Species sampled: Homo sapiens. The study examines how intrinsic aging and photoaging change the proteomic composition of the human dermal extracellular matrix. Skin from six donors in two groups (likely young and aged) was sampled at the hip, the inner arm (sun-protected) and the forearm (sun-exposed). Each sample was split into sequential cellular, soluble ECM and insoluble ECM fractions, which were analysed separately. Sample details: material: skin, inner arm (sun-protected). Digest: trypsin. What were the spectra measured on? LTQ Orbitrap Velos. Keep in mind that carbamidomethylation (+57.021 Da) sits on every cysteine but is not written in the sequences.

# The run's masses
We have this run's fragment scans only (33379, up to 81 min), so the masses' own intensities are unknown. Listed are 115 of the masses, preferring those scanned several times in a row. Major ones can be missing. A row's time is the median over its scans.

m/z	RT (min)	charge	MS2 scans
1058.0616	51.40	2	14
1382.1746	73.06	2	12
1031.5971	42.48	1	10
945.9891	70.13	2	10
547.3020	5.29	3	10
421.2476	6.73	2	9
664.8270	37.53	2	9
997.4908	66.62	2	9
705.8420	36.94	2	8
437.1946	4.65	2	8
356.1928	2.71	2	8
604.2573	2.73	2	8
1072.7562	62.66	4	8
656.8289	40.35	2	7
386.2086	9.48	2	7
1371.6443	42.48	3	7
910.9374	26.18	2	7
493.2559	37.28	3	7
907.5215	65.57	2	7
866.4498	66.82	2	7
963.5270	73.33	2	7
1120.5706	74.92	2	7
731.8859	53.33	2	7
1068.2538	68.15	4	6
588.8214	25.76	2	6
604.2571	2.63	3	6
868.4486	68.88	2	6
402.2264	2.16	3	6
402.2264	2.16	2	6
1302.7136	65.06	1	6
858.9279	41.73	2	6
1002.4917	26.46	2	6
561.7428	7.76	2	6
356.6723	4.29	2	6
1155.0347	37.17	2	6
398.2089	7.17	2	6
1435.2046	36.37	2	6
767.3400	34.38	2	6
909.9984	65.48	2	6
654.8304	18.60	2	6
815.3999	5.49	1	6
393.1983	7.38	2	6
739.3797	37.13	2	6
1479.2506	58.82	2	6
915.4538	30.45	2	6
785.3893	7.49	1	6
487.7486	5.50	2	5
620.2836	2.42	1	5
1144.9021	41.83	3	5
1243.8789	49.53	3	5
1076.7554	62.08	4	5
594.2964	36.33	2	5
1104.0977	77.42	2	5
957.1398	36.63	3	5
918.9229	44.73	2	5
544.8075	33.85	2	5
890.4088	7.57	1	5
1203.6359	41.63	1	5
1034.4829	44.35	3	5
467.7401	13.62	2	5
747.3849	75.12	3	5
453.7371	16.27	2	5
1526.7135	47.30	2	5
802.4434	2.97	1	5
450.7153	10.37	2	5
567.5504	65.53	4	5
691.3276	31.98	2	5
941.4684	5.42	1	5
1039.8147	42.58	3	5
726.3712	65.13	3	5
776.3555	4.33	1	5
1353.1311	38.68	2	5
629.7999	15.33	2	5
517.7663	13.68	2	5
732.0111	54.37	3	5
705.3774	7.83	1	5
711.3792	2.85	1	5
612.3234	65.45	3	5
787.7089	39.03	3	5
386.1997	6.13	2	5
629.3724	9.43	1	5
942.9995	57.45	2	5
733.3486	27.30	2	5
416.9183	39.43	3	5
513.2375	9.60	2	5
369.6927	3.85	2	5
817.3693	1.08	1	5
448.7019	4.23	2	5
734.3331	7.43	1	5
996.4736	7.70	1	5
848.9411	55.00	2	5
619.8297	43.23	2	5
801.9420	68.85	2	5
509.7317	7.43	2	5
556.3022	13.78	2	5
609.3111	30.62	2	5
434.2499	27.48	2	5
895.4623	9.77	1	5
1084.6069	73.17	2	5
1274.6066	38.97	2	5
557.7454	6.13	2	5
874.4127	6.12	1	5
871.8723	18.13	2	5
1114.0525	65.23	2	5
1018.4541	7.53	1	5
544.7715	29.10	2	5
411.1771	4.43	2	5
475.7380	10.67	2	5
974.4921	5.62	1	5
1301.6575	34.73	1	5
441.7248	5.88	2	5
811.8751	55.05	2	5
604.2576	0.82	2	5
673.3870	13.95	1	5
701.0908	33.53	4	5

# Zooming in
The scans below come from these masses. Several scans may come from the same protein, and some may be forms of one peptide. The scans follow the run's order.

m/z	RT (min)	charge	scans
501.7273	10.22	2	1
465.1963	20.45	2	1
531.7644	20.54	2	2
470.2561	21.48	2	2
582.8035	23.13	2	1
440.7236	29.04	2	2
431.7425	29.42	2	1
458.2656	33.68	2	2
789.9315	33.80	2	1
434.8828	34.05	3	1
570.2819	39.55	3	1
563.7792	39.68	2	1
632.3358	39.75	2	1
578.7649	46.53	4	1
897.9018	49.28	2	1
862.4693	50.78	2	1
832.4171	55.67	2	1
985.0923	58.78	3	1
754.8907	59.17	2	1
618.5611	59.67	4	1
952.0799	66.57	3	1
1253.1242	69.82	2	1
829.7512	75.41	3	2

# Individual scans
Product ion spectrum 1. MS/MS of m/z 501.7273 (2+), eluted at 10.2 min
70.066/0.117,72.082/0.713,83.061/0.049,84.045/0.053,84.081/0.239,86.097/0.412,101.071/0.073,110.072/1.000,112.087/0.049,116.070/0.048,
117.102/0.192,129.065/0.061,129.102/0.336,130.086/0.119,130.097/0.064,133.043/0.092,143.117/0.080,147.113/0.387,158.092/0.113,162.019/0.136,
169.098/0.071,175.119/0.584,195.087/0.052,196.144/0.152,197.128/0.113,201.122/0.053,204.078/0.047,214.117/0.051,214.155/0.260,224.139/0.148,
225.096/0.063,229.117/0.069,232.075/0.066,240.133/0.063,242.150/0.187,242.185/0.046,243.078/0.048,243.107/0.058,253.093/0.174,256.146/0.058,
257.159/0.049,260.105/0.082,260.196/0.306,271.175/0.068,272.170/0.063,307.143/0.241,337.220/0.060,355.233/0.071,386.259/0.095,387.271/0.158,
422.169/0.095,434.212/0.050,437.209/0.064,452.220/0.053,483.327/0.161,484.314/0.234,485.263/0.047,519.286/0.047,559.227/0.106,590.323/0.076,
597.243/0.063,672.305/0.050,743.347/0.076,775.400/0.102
Call: VCALHDCK, very strong
Annotated peaks:
imm(H) 110.07
imm(V) 72.08
imm(L/I) 86.10
y1 147.11
y1-18 129.10
y2 307.14
imm(K-17) 84.08
y1-17 130.09
y4 559.23
y3 422.17
imm(C(cam)) 133.04
b2 260.11
y6 743.35
y5 672.31

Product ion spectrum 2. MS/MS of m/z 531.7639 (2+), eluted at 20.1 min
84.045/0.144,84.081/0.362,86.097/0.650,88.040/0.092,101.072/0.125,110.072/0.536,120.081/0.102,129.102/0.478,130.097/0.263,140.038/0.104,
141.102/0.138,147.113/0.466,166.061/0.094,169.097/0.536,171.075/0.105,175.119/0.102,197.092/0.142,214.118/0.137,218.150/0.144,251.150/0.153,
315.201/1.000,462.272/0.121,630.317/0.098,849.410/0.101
Call: VNSDQGFPAK, very strong
Annotated peaks:
y3 315.20
y1-18 129.10
y1 147.11
imm(K-17) 84.08
y2 218.15
imm(Q-17) 84.05
b2-17 197.09
b2 214.12
imm(Q) 101.07
y4 462.27
imm(F) 120.08
y8 849.41
y6-17 630.32
imm(D) 88.04

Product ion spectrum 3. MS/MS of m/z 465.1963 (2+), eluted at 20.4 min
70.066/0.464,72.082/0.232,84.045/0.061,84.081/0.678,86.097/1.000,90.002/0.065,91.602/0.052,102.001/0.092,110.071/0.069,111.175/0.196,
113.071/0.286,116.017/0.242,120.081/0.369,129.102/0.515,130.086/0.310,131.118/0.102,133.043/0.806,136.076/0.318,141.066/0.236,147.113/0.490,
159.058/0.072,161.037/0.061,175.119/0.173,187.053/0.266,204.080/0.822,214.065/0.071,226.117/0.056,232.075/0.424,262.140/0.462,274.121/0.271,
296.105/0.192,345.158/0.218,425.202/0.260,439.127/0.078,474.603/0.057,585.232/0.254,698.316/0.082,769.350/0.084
Call: CALCYDK, very strong
Annotated peaks:
imm(L/I) 86.10
a2 204.08
a1 133.04
imm(K-17) 84.08
y1-18 129.10
y1 147.11
y2 262.14
b2 232.08
imm(Y) 136.08
y1-17 130.09
internal-LC 274.12
y3 425.20
y4 585.23
b3 345.16
y6 769.35
y5 698.32
internal-CYD 439.13
b2-18 214.07

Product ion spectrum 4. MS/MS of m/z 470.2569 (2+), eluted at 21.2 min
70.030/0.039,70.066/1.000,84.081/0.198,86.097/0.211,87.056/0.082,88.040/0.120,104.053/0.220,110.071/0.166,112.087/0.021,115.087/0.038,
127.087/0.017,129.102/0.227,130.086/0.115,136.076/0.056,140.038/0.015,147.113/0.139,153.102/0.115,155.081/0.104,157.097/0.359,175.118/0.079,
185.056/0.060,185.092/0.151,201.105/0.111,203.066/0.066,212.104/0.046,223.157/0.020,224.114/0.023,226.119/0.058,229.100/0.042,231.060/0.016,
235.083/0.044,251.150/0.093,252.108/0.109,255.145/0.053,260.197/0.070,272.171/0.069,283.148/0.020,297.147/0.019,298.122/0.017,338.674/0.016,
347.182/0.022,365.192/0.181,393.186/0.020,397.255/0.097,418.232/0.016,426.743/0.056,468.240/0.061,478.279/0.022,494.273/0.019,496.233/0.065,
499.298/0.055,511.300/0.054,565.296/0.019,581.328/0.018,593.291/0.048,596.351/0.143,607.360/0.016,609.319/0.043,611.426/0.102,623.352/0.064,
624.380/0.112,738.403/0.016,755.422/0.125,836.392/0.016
Call: SPMLNHLK, very strong
Annotated peaks:
imm(P) 70.07
a2 157.10
y1-18 129.10
imm(M) 104.05
imm(L/I) 86.10
imm(K-17) 84.08
internal-LNH 365.19
imm(H) 110.07
b2 185.09
y1 147.11
y6 755.42
y1-17 130.09
y5 624.38
internal-PM-28 201.11
internal-NH 252.11
y3 397.26
internal-HL 251.15
imm(N) 87.06
y2 260.20
internal-MLNH 496.23
y7^2+ 426.74
y4 511.30
internal-PM 229.10
internal-NH-28 224.11
internal-LNHL 478.28
internal-HL-28 223.16
y4-17 494.27
b3-18 298.12
y6-17 738.40
y5-17 607.36
y7-17^2+ 418.23

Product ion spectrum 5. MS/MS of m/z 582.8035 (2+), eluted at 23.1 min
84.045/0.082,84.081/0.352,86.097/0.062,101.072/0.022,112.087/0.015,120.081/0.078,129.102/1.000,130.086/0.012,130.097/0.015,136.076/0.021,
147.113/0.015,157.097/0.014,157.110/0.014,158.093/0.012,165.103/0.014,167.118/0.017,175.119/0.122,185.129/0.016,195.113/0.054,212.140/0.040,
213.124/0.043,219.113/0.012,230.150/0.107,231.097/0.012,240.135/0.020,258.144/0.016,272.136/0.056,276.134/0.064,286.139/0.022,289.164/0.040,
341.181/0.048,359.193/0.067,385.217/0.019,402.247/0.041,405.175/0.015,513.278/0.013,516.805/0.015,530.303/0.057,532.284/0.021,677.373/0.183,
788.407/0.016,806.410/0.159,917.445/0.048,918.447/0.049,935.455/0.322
Call: TKEEFQLNR, very strong
Annotated peaks:
imm(K-17) 84.08
y7 935.46
y5 677.37
y6 806.41
y1 175.12
b2 230.15
imm(E-18) 84.05
imm(F) 120.08
b3 359.19
internal-FQ 276.13
imm(L/I) 86.10
y4 530.30
y2-17 272.14
y7-18 13C 918.45
b3-18 341.18
y7-18 917.45
b2-17 213.12
y3 402.25
y2 289.16
b2-18 212.14
imm(Q) 101.07
y8^2+ 532.28
internal-KE-18 240.14
y3-17 385.22
y6-18 788.41
internal-KE 258.14
imm(R-17) 112.09
internal-EFQ 405.18
y1-18 157.11
y4-17 513.28
y1-17 158.09

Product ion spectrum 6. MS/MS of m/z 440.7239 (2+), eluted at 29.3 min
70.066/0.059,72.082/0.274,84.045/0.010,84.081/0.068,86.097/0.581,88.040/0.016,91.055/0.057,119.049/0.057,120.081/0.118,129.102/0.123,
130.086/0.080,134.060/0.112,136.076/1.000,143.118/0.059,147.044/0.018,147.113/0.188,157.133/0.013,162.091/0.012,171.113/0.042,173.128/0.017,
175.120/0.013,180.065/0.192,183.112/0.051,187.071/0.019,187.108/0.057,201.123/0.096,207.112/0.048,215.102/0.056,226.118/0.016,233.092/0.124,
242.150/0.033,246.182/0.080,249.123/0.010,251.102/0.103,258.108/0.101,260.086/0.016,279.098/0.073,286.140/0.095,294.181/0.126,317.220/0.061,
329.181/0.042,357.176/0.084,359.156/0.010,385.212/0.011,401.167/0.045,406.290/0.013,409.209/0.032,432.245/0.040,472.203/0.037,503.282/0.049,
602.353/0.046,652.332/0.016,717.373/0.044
Call: YDVADAVK, very strong
Annotated peaks:
imm(Y) 136.08
imm(V) 72.08
y1 147.11
y1-18 129.10
a2 251.10
internal-ADA 258.11
internal-DVA 286.14
internal-VADA 357.18
y1-17 130.09
y2 246.18
b2 279.10
imm(K-17) 84.08
y3 317.22
internal-VA-28 143.12
internal-DV-28 187.11
internal-DV 215.10
y5 503.28
y6 602.35
internal-DVAD 401.17
y7 717.37
internal-VA 171.11
y4 432.25
internal-AD 187.07
imm(D) 88.04

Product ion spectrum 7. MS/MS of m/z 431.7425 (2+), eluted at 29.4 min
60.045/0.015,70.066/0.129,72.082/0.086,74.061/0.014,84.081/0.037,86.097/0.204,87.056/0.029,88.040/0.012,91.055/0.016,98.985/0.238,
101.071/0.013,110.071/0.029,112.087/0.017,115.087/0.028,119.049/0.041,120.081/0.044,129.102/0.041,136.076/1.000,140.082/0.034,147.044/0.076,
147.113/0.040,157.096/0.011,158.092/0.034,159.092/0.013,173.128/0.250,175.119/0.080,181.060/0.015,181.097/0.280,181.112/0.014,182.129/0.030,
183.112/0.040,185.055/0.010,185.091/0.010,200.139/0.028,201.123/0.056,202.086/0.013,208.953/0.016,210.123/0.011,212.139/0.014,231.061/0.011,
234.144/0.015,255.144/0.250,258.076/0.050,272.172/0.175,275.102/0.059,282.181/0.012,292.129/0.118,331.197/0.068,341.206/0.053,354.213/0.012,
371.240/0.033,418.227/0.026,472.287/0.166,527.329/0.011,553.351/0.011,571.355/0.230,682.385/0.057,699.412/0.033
Call: YQVTVPR, very strong
Annotated peaks:
imm(Y) 136.08
internal-VT-28 173.13
y2-17 255.14
y5 571.36
y2 272.17
y4 472.29
imm(P) 70.07
b2 292.13
imm(V) 72.08
y1 175.12
b2-17 275.10
y6-17 682.39
internal-VT 201.12
y6-18^2+ 341.21
internal-VT-18 183.11
y1-17 158.09
y3 371.24
y6 699.41
imm(R-17) 112.09
imm(T) 74.06
imm(Q) 101.07
y3-17 354.21

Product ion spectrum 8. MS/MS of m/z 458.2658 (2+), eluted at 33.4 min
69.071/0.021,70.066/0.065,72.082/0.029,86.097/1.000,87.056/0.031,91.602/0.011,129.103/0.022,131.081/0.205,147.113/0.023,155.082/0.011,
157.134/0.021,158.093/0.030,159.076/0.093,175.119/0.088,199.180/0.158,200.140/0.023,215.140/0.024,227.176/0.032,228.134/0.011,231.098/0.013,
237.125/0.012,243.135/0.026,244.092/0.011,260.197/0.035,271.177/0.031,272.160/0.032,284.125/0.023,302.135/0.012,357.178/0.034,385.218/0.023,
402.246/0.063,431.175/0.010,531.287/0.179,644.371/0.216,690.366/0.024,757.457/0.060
Call: SAIIENLR, strong; else SALLENLR, very weak
The sequence fits with Ile and with Leu.
Annotated peaks (best match):
imm(L/I) 86.10
y5 644.37
a2 131.08
y4 531.29
internal-II-28 199.18
b2 159.08
y1 175.12
y3 402.25
y6 757.46
internal-IEN 357.18
b3 272.16
internal-II 227.18
imm(N) 87.06
y2-17 271.18
y1-17 158.09
internal-IE 243.14
internal-IE-28 215.14
y3-17 385.22
internal-NL-28 200.14
internal-NL 228.13
internal-EN 244.09

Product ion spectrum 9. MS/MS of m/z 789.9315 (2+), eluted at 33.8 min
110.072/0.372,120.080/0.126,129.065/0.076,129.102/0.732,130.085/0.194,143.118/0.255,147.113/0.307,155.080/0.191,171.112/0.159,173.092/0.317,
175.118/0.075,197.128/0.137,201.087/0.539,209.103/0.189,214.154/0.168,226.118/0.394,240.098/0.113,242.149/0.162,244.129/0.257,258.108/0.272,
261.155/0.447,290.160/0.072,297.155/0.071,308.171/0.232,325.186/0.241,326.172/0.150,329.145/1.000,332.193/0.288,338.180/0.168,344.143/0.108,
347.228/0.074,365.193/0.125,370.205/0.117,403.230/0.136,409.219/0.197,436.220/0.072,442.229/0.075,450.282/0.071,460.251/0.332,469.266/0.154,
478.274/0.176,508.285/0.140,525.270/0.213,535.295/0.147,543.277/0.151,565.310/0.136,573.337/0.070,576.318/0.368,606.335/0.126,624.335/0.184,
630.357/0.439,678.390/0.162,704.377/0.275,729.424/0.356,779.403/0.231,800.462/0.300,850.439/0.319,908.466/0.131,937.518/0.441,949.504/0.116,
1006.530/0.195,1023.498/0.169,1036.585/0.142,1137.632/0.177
Call: AEQITVHAVGIGAANK, very strong
Annotated peaks:
b3 329.15
y1-18 129.10
b2 201.09
y2 261.16
y10 937.52
y7 630.36
imm(H) 110.07
y8 729.42
y5 460.25
b8 850.44
a2 173.09
y1 147.11
y9 800.46
y3 332.19
internal-EQ 258.11
y2-17 244.13
internal-AV-28 143.12
internal-VHA 308.17
b7 779.40
b5-18 525.27
internal-TVHA 409.22
b10 1006.53
y1-17 130.09
internal-HA 209.10
b13^2+ 624.34
y12 1137.63
internal-QI-28 214.15
internal-TVH 338.18
internal-QI 242.15
internal-AV 171.11
y10^2+ 469.27
b5 543.28
y11 1036.59
y4 403.23
internal-HAVG 365.19
b9 949.50
internal-EQ-18 240.10
internal-GA 129.07
b4 442.23
y6 573.34

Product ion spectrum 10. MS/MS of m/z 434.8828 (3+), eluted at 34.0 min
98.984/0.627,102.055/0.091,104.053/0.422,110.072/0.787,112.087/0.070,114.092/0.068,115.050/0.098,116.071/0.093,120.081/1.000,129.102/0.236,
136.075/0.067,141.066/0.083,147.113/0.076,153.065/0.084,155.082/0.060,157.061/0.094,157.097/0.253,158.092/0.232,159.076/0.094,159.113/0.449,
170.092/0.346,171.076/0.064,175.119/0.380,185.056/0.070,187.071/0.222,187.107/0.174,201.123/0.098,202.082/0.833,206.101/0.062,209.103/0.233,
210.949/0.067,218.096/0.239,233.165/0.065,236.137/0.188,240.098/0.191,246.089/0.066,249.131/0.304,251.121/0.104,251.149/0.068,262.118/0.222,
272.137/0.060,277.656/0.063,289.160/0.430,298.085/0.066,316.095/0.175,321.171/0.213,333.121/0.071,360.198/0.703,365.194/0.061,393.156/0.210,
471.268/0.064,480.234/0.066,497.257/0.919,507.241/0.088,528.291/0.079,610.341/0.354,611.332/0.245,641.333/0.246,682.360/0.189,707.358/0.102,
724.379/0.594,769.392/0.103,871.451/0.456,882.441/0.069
Call: VSNMFNLHAGGR, very strong
Annotated peaks:
imm(F) 120.08
y5 497.26
internal-SN 202.08
imm(H) 110.07
y4 360.20
y7 724.38
y8 871.45
a2 159.11
y3 289.16
imm(M) 104.05
y1 175.12
y6 610.34
y5^2+ 249.13
internal-NM-28 218.10
internal-HA 209.10
y1-17 158.09
internal-FN 262.12
internal-NMF 393.16
b2 187.11
y7-17 707.36
internal-GG 115.05
internal-SNM 333.12
imm(R-17) 112.09
internal-LH 251.15
internal-NM 246.09
y5-17 480.23
internal-NLH 365.19
y3-17 272.14

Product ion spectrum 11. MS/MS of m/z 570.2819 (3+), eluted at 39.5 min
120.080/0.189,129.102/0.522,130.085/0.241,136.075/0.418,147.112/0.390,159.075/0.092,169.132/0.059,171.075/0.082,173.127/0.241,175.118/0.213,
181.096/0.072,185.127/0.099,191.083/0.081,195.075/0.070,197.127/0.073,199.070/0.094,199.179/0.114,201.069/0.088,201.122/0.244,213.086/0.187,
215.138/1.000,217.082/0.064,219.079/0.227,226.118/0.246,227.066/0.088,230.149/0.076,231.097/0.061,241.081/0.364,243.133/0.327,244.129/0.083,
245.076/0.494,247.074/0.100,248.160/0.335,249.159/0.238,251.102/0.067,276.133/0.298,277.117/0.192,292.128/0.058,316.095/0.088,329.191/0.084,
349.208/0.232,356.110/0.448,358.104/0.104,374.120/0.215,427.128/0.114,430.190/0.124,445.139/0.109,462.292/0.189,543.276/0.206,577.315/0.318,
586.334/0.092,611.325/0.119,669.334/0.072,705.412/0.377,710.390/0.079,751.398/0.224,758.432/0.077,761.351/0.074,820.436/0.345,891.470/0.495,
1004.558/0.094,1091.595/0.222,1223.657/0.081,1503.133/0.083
Call: LEEDMSLADKDLTTK, very strong
Annotated peaks:
a2 215.14
y1-18 129.10
y8 891.47
internal-EED-18 356.11
y1 147.11
y6 705.41
y7 820.44
y2 248.16
b2 243.13
y5 577.32
y1-17 130.09
y3 349.21
y10 1091.60
internal-EED 374.12
y4 462.29
internal-ADKD 430.19
y9 1004.56
y2-18 230.15
y12^2+ 669.33

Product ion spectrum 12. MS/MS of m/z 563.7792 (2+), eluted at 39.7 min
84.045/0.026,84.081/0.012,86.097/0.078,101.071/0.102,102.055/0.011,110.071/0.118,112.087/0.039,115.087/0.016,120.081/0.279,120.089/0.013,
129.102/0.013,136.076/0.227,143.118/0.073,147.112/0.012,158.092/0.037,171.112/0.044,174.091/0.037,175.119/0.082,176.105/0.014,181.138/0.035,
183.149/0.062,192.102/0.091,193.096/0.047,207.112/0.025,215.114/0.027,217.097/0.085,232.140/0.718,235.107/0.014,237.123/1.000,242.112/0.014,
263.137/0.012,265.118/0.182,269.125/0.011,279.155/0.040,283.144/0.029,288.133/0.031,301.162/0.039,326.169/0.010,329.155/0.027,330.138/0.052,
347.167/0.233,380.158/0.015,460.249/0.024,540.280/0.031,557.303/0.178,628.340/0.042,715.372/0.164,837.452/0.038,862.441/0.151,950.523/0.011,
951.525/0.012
Call: TYFSAPIN[Deamidated]GR, very strong
Annotated peaks:
a2 237.12
y2 232.14
imm(F) 120.08
y3 347.17
imm(Y) 136.08
b2 265.12
y5 557.30
y7 715.37
y8 862.44
internal-FS-18 217.10
y1 175.12
imm(L/I) 86.10
y3-17 330.14
y6 628.34
y5^2+ 279.16
imm(R-17) 112.09
y1-17 158.09
y5-17 540.28
y2-17 215.11
y3-18 329.16
internal-FS-28 207.11
y4 460.25
internal-FS 235.11
internal-PIN[Deamidated] 326.17

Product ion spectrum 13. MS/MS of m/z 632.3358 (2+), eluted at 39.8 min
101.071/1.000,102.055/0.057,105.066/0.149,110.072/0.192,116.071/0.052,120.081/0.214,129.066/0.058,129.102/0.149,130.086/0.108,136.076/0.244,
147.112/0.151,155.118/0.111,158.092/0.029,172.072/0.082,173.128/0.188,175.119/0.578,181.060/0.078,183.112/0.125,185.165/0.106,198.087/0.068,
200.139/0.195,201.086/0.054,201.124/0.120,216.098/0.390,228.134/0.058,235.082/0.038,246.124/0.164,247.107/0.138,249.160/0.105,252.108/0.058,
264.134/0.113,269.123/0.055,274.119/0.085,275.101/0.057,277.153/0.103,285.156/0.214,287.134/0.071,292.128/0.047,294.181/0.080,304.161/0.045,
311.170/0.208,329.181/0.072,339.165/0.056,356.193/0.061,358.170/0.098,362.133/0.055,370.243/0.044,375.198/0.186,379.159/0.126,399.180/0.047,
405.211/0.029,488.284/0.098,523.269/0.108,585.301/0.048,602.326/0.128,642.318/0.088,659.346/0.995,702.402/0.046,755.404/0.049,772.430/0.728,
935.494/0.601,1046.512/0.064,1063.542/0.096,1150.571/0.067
Call: LSQYLGNIAER, very strong
Annotated peaks:
imm(Q) 101.07
y6 659.35
y7 772.43
y8 935.49
y1 175.12
internal-SQ 216.10
imm(Y) 136.08
internal-LGN 285.16
b3-18 311.17
internal-NI-28 200.14
a2 173.13
y3 375.20
y5 602.33
internal-SQY 379.16
b2-18 183.11
b2 201.12
internal-QY-28 264.13
y9-18^2+ 523.27
internal-YL-28 249.16
internal-YL 277.15
y3-17 358.17
y4 488.28
y6-17 642.32
internal-GN 172.07
b3 329.18
y2-17 287.13
internal-SQ-18 198.09
internal-GNIA 356.19
internal-NI 228.13
imm(E) 102.06
internal-AE 201.09
y7-17 755.40
y5-17 585.30
internal-QY 292.13
y2 304.16
y1-17 158.09
internal-QYL 405.21

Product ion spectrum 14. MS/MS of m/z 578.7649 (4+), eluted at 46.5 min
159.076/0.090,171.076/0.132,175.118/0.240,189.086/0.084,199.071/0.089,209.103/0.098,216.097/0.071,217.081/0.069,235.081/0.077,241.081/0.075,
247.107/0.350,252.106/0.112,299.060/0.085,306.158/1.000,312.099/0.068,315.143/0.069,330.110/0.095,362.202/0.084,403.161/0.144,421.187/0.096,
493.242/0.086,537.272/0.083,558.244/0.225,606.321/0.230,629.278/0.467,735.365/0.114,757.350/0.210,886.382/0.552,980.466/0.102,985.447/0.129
Call: ESMDTINHASQLVEQAHDMR, strong
Annotated peaks:
y2 306.16
y7 886.38
y5 629.28
y1 175.12
y4 558.24
y6 757.35
y8 985.45
internal-NH 252.11
internal-HA 209.10
y3 421.19
b3-18 330.11
internal-AS 159.08
b2-18 199.07
a2 189.09
internal-SQ 216.10
y5^2+ 315.14
b2 217.08

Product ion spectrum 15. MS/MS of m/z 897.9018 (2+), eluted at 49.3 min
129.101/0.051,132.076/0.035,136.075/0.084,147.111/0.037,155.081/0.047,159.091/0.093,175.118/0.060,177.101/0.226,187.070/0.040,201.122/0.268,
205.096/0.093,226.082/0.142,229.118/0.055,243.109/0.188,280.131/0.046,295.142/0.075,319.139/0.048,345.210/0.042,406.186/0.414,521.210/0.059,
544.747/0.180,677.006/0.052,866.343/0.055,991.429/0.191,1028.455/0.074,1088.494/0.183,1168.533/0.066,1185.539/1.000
Call: GFNQYPPPMLEDACR, very strong
Annotated peaks:
y10 1185.54
y3 406.19
a2 177.10
y8 991.43
internal-NQ 243.11
y9 1088.49
y9^2+ 544.75
b2 205.10
imm(Y) 136.08
y1 175.12
y4 521.21
b3 319.14
internal-DA 187.07

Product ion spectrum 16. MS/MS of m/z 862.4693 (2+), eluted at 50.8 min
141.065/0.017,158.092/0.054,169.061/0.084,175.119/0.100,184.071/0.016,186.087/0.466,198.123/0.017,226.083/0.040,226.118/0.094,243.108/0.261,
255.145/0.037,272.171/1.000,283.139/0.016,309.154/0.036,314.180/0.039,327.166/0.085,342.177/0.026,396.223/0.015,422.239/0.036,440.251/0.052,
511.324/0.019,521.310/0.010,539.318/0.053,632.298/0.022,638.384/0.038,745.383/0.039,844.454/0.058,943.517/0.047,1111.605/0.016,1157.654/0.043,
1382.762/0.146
Call: NAGVPQTLVVITSGDPR, very strong
Annotated peaks:
y2 272.17
b2 186.09
b3 243.11
y13 1382.76
y1 175.12
internal-PQ 226.12
internal-PQT 327.17
b2-17 169.06
y8 844.45
a2 158.09
internal-PQTLV 539.32
internal-PQTL 440.25
y9 943.52
y11 1157.65
b3-17 226.08
y7 745.38
a4 314.18
internal-PQTLVV 638.38
y2-17 255.15
internal-PQT-18 309.15
b4 342.18
y6 632.30
internal-PQ-28 198.12

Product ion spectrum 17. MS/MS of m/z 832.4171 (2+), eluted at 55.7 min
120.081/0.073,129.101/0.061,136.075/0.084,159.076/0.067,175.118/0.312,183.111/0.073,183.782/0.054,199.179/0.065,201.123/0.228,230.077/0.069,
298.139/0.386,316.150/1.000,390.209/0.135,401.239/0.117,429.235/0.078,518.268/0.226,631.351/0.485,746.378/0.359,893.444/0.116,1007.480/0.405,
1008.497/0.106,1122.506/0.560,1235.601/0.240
Call: LSDLIDNFDIQSQR, very strong
Annotated peaks:
b3 316.15
y9 1122.51
y5 631.35
y8 1007.48
b3-18 298.14
y6 746.38
y1 175.12
y10 1235.60
b2 201.12
y4 518.27
y3 390.21
a4 401.24
y7 893.44
b4 429.24
b2-18 183.11
imm(F) 120.08
internal-DN 230.08

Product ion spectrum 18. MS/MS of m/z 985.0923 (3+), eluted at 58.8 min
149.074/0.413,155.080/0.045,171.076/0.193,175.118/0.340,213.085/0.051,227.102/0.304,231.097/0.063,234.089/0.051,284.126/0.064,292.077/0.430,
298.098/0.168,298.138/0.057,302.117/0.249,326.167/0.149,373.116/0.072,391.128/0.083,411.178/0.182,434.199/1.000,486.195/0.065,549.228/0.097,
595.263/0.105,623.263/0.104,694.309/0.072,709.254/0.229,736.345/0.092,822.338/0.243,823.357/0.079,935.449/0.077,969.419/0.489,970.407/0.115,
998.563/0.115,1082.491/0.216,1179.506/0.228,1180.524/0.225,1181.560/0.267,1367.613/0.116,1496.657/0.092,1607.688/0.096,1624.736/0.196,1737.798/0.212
Call: MCTEAPEVCHLQEADVIFLCDGSDR as its M+1 isotope, very strong
Annotated peaks:
y4 434.20
y8 969.42
b2 292.08
y1 175.12
internal-PE 227.10
y10 1181.56
y7 822.34
y6 709.25
y20^2+ 1180.52
y9 1082.49
y15 1737.80
y14 1624.74
internal-CHL 411.18
internal-CH 298.10
internal-PEV 326.17
y12 1367.61
internal-PEVCH 623.26
y5 549.23
y14-17 1607.69
y13 1496.66
internal-PEVCHL 736.35
internal-CTE 391.13
internal-CTE-18 373.12
internal-TE 231.10
internal-EAP 298.14
internal-TE-18 213.09

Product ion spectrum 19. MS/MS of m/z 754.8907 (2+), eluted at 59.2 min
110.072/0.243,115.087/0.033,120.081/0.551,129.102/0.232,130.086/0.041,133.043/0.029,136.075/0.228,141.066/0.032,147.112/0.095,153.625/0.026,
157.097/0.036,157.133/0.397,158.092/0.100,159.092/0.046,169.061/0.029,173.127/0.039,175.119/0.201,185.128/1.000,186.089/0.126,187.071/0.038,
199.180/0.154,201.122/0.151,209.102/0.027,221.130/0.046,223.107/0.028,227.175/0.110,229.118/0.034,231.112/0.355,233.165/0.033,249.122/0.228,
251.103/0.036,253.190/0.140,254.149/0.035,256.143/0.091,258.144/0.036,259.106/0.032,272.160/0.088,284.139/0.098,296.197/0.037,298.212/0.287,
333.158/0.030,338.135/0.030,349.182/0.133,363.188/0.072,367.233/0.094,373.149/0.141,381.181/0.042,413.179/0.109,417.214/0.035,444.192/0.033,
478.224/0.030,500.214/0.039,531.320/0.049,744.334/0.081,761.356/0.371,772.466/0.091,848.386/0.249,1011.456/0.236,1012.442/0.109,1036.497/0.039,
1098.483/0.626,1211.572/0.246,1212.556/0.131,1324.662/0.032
Call: IALLSYSPWESSR, very strong
Annotated peaks:
b2 185.13
y9 1098.48
a2 157.13
y6 761.36
b3 298.21
y7 848.39
y10 1211.57
y8 1011.46
imm(Y) 136.08
y1 175.12
internal-LL-28 199.18
internal-LS 201.12
y3 349.18
internal-LL 227.18
internal-PWE 413.18
y1-17 158.09
internal-PW 284.14
internal-PW-28 256.14
y6-17 744.33
imm(W) 159.09
y6^2+ 381.18
internal-SPWE 500.21
internal-LS-28 173.13
internal-SY 251.10
y11 1324.66
internal-SYS 338.14
y4 478.22
internal-SY-28 223.11

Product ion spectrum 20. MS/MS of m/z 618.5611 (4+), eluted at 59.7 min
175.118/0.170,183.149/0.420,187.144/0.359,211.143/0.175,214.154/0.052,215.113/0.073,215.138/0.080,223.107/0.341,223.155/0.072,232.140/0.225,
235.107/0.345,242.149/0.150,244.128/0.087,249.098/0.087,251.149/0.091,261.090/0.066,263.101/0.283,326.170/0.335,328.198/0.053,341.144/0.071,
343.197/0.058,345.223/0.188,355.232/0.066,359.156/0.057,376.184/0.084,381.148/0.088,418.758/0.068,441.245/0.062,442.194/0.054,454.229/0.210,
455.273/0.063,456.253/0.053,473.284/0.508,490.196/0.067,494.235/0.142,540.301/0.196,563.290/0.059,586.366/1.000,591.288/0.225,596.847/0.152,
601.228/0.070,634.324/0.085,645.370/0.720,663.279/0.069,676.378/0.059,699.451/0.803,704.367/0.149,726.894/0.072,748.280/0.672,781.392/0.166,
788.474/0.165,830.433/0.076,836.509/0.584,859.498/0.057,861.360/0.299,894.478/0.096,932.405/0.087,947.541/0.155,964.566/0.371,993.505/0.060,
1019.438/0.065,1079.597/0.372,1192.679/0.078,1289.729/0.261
Call: KDDMEELASYPLDQHLIQLGR, very strong
Annotated peaks:
y5 586.37
y6 699.45
y11^2+ 645.37
b6 748.28
y7 836.51
y4 473.28
internal-PL-28 183.15
y9 1079.60
y8 964.57
internal-PLD 326.17
b7 861.36
y11 1289.73
y2 232.14
internal-PLDQH 591.29
internal-PLDQ 454.23
y9^2+ 540.30
y3 345.22
internal-PL 211.14
y1 175.12
y8-17 947.54
y10^2+ 596.85
internal-IQ 242.15
internal-PLDQHL 704.37
internal-LDQH 494.24
internal-HL 251.15
internal-DQH 381.15
b2 244.13
b8 932.41
y10 1192.68
y2-17 215.11
y12^2+ 726.89
internal-HL-28 223.16
b3-18 341.14
b5-18 601.23
y7^2+ 418.76
b4 490.20
internal-LIQ 355.23
internal-ME 261.09
b9 1019.44
y4-18 455.27
b3 359.16
y4-17 456.25
y3-17 328.20
internal-IQ-28 214.15

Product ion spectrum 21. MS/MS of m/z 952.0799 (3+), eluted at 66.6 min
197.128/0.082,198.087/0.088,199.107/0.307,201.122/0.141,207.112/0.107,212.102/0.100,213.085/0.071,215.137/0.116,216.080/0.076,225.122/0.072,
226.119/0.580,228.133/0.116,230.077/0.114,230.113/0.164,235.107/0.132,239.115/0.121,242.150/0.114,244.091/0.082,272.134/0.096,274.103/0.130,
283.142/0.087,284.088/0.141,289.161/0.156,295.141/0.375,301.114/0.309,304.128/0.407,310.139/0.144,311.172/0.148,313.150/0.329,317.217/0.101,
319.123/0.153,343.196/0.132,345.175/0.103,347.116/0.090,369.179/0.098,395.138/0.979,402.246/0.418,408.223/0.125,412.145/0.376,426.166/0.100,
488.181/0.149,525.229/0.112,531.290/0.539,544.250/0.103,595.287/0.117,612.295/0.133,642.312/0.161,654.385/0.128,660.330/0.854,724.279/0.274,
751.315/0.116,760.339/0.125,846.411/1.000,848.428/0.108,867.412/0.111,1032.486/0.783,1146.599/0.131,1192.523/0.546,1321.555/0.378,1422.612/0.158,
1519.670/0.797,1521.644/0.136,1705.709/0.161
Call: YACMPTPQSLGEPTECWWEEINR, very strong
Annotated peaks:
y6 846.41
b3 395.14
y5 660.33
y11 1519.67
y7 1032.49
internal-PQ 226.12
y8 1192.52
y4 531.29
y3 402.25
y9 1321.56
internal-PQS-18 295.14
internal-PQS 313.15
internal-PT 199.11
b6 724.28
y13 1705.71
y5-18 642.31
y10 1422.61
y2 289.16
internal-CW-28 319.12
internal-PTEC 488.18
internal-SL 201.12
internal-PQSLGE 612.30
b2 235.11
y11^2+ 760.34
internal-IN 228.13
a2 207.11
y2-17 272.13
internal-CW 347.12

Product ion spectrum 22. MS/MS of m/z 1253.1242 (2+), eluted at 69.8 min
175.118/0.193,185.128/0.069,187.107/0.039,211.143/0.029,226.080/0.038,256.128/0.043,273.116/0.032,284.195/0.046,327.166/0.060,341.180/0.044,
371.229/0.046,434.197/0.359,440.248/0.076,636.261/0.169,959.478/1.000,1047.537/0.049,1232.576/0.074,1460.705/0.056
Call: ALVSSVIDNFNIASDPLISDSGDR, strong
Annotated peaks:
y9 959.48
y4 434.20
y1 175.12
y6 636.26
b5-18 440.25
y12 1232.58
b2 185.13
b3 284.20
b4 371.23
internal-VS 187.11
y2-17 273.12
internal-PL 211.14

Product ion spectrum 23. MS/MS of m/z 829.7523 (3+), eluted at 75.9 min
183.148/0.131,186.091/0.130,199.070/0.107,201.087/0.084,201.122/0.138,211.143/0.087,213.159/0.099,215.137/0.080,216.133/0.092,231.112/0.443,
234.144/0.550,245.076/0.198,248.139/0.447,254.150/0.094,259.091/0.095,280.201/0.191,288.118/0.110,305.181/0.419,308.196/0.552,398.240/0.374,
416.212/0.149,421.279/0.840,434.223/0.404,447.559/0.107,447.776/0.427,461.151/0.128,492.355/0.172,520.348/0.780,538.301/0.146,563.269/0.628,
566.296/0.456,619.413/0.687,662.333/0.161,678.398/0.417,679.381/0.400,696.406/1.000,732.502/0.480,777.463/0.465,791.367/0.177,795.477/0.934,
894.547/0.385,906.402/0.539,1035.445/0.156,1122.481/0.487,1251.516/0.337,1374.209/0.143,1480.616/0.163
Call: QFPPILVVLASAESEDEVEEASK, very strong
Annotated peaks:
b6 696.41
b7 795.48
internal-PPIL 421.28
internal-PPILV 520.35
internal-PPILVV 619.41
y5 563.27
internal-PPI 308.20
y2 234.14
y8 906.40
y10 1122.48
b7-18 777.46
b5-17 566.30
a2 248.14
y3 305.18
b6-18 678.40
y4 434.22
b6-17 679.38
b8 894.55
y11 1251.52
internal-ED 245.08
y7 791.37
y14 1480.62
y6 662.33
y9 1035.45
y4-18 416.21
internal-PI-28 183.15
internal-ESED 461.15
internal-SAE 288.12
internal-LV 213.16
internal-EE 259.09
y2-18 216.13
internal-PI 211.14
internal-AE 201.09

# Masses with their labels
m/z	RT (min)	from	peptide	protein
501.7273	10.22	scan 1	VCALHDCK	COL6A5
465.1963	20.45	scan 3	CALCYDK	COL6A5
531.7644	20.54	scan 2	VNSDQGFPAK	COL6A5
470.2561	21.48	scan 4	SPMLNHLK	COL6A5
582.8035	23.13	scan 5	TKEEFQLNR	COL6A5
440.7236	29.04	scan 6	YDVADAVK	COL6A5
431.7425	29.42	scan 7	YQVTVPR	AHNAK2
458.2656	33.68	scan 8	SAIIENLR	COL6A5 (or a close relative)
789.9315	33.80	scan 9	AEQITVHAVGIGAANK	COL6A5
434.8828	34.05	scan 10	VSNMFNLHAGGR	COL6A5
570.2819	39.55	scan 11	LEEDMSLADKDLTTK	AHNAK2
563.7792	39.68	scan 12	TYFSAPIN[Deamidated]GR	COL6A5
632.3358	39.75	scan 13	LSQYLGNIAER	COL6A5
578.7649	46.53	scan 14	ESMDTINHASQLVEQAHDMR	LAMA4
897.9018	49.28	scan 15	GFNQYPPPMLEDACR	COL6A5
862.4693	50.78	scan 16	NAGVPQTLVVITSGDPR	COL6A5
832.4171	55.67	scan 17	LSDLIDNFDIQSQR	COL6A5
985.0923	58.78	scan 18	MCTEAPEVCHLQEADVIFLCDGSDR as its M+1 isotope	COL6A5
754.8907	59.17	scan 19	IALLSYSPWESSR	COL6A5
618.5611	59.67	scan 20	KDDMEELASYPLDQHLIQLGR	COL6A5
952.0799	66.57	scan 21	YACMPTPQSLGEPTECWWEEINR	DPT
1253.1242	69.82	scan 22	ALVSSVIDNFNIASDPLISDSGDR	COL6A5
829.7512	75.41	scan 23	QFPPILVVLASAESEDEVEEASK	COL6A5

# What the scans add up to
- Scans 1, 2, 3, 4, 5, 6, 8, 9, 10, 12, 13, 15, 16, 17, 18, 19, 20, 22 and 23: 19 peptides of Collagen alpha-5(VI) chain (COL6A5, A8TX70). These scans cover residues 91-98, 120-129, 133-155, 568-583, 676-684, 801-808, 875-882, 991-1015, 1028-1041, 1091-1102, 1104-1128, 1250-1259, 1374-1384, 1938-1944, 1984-2020, 2121-2141 and 2164-2178 of its 2615 residues. 1 of the peptides could also come from a close relative.
- Scans 7 and 11: 2 peptides of Protein AHNAK2 (AHNAK2, Q8IVF2). These scans cover residues 1475-1489 and 4795-4801 of its 5795 residues.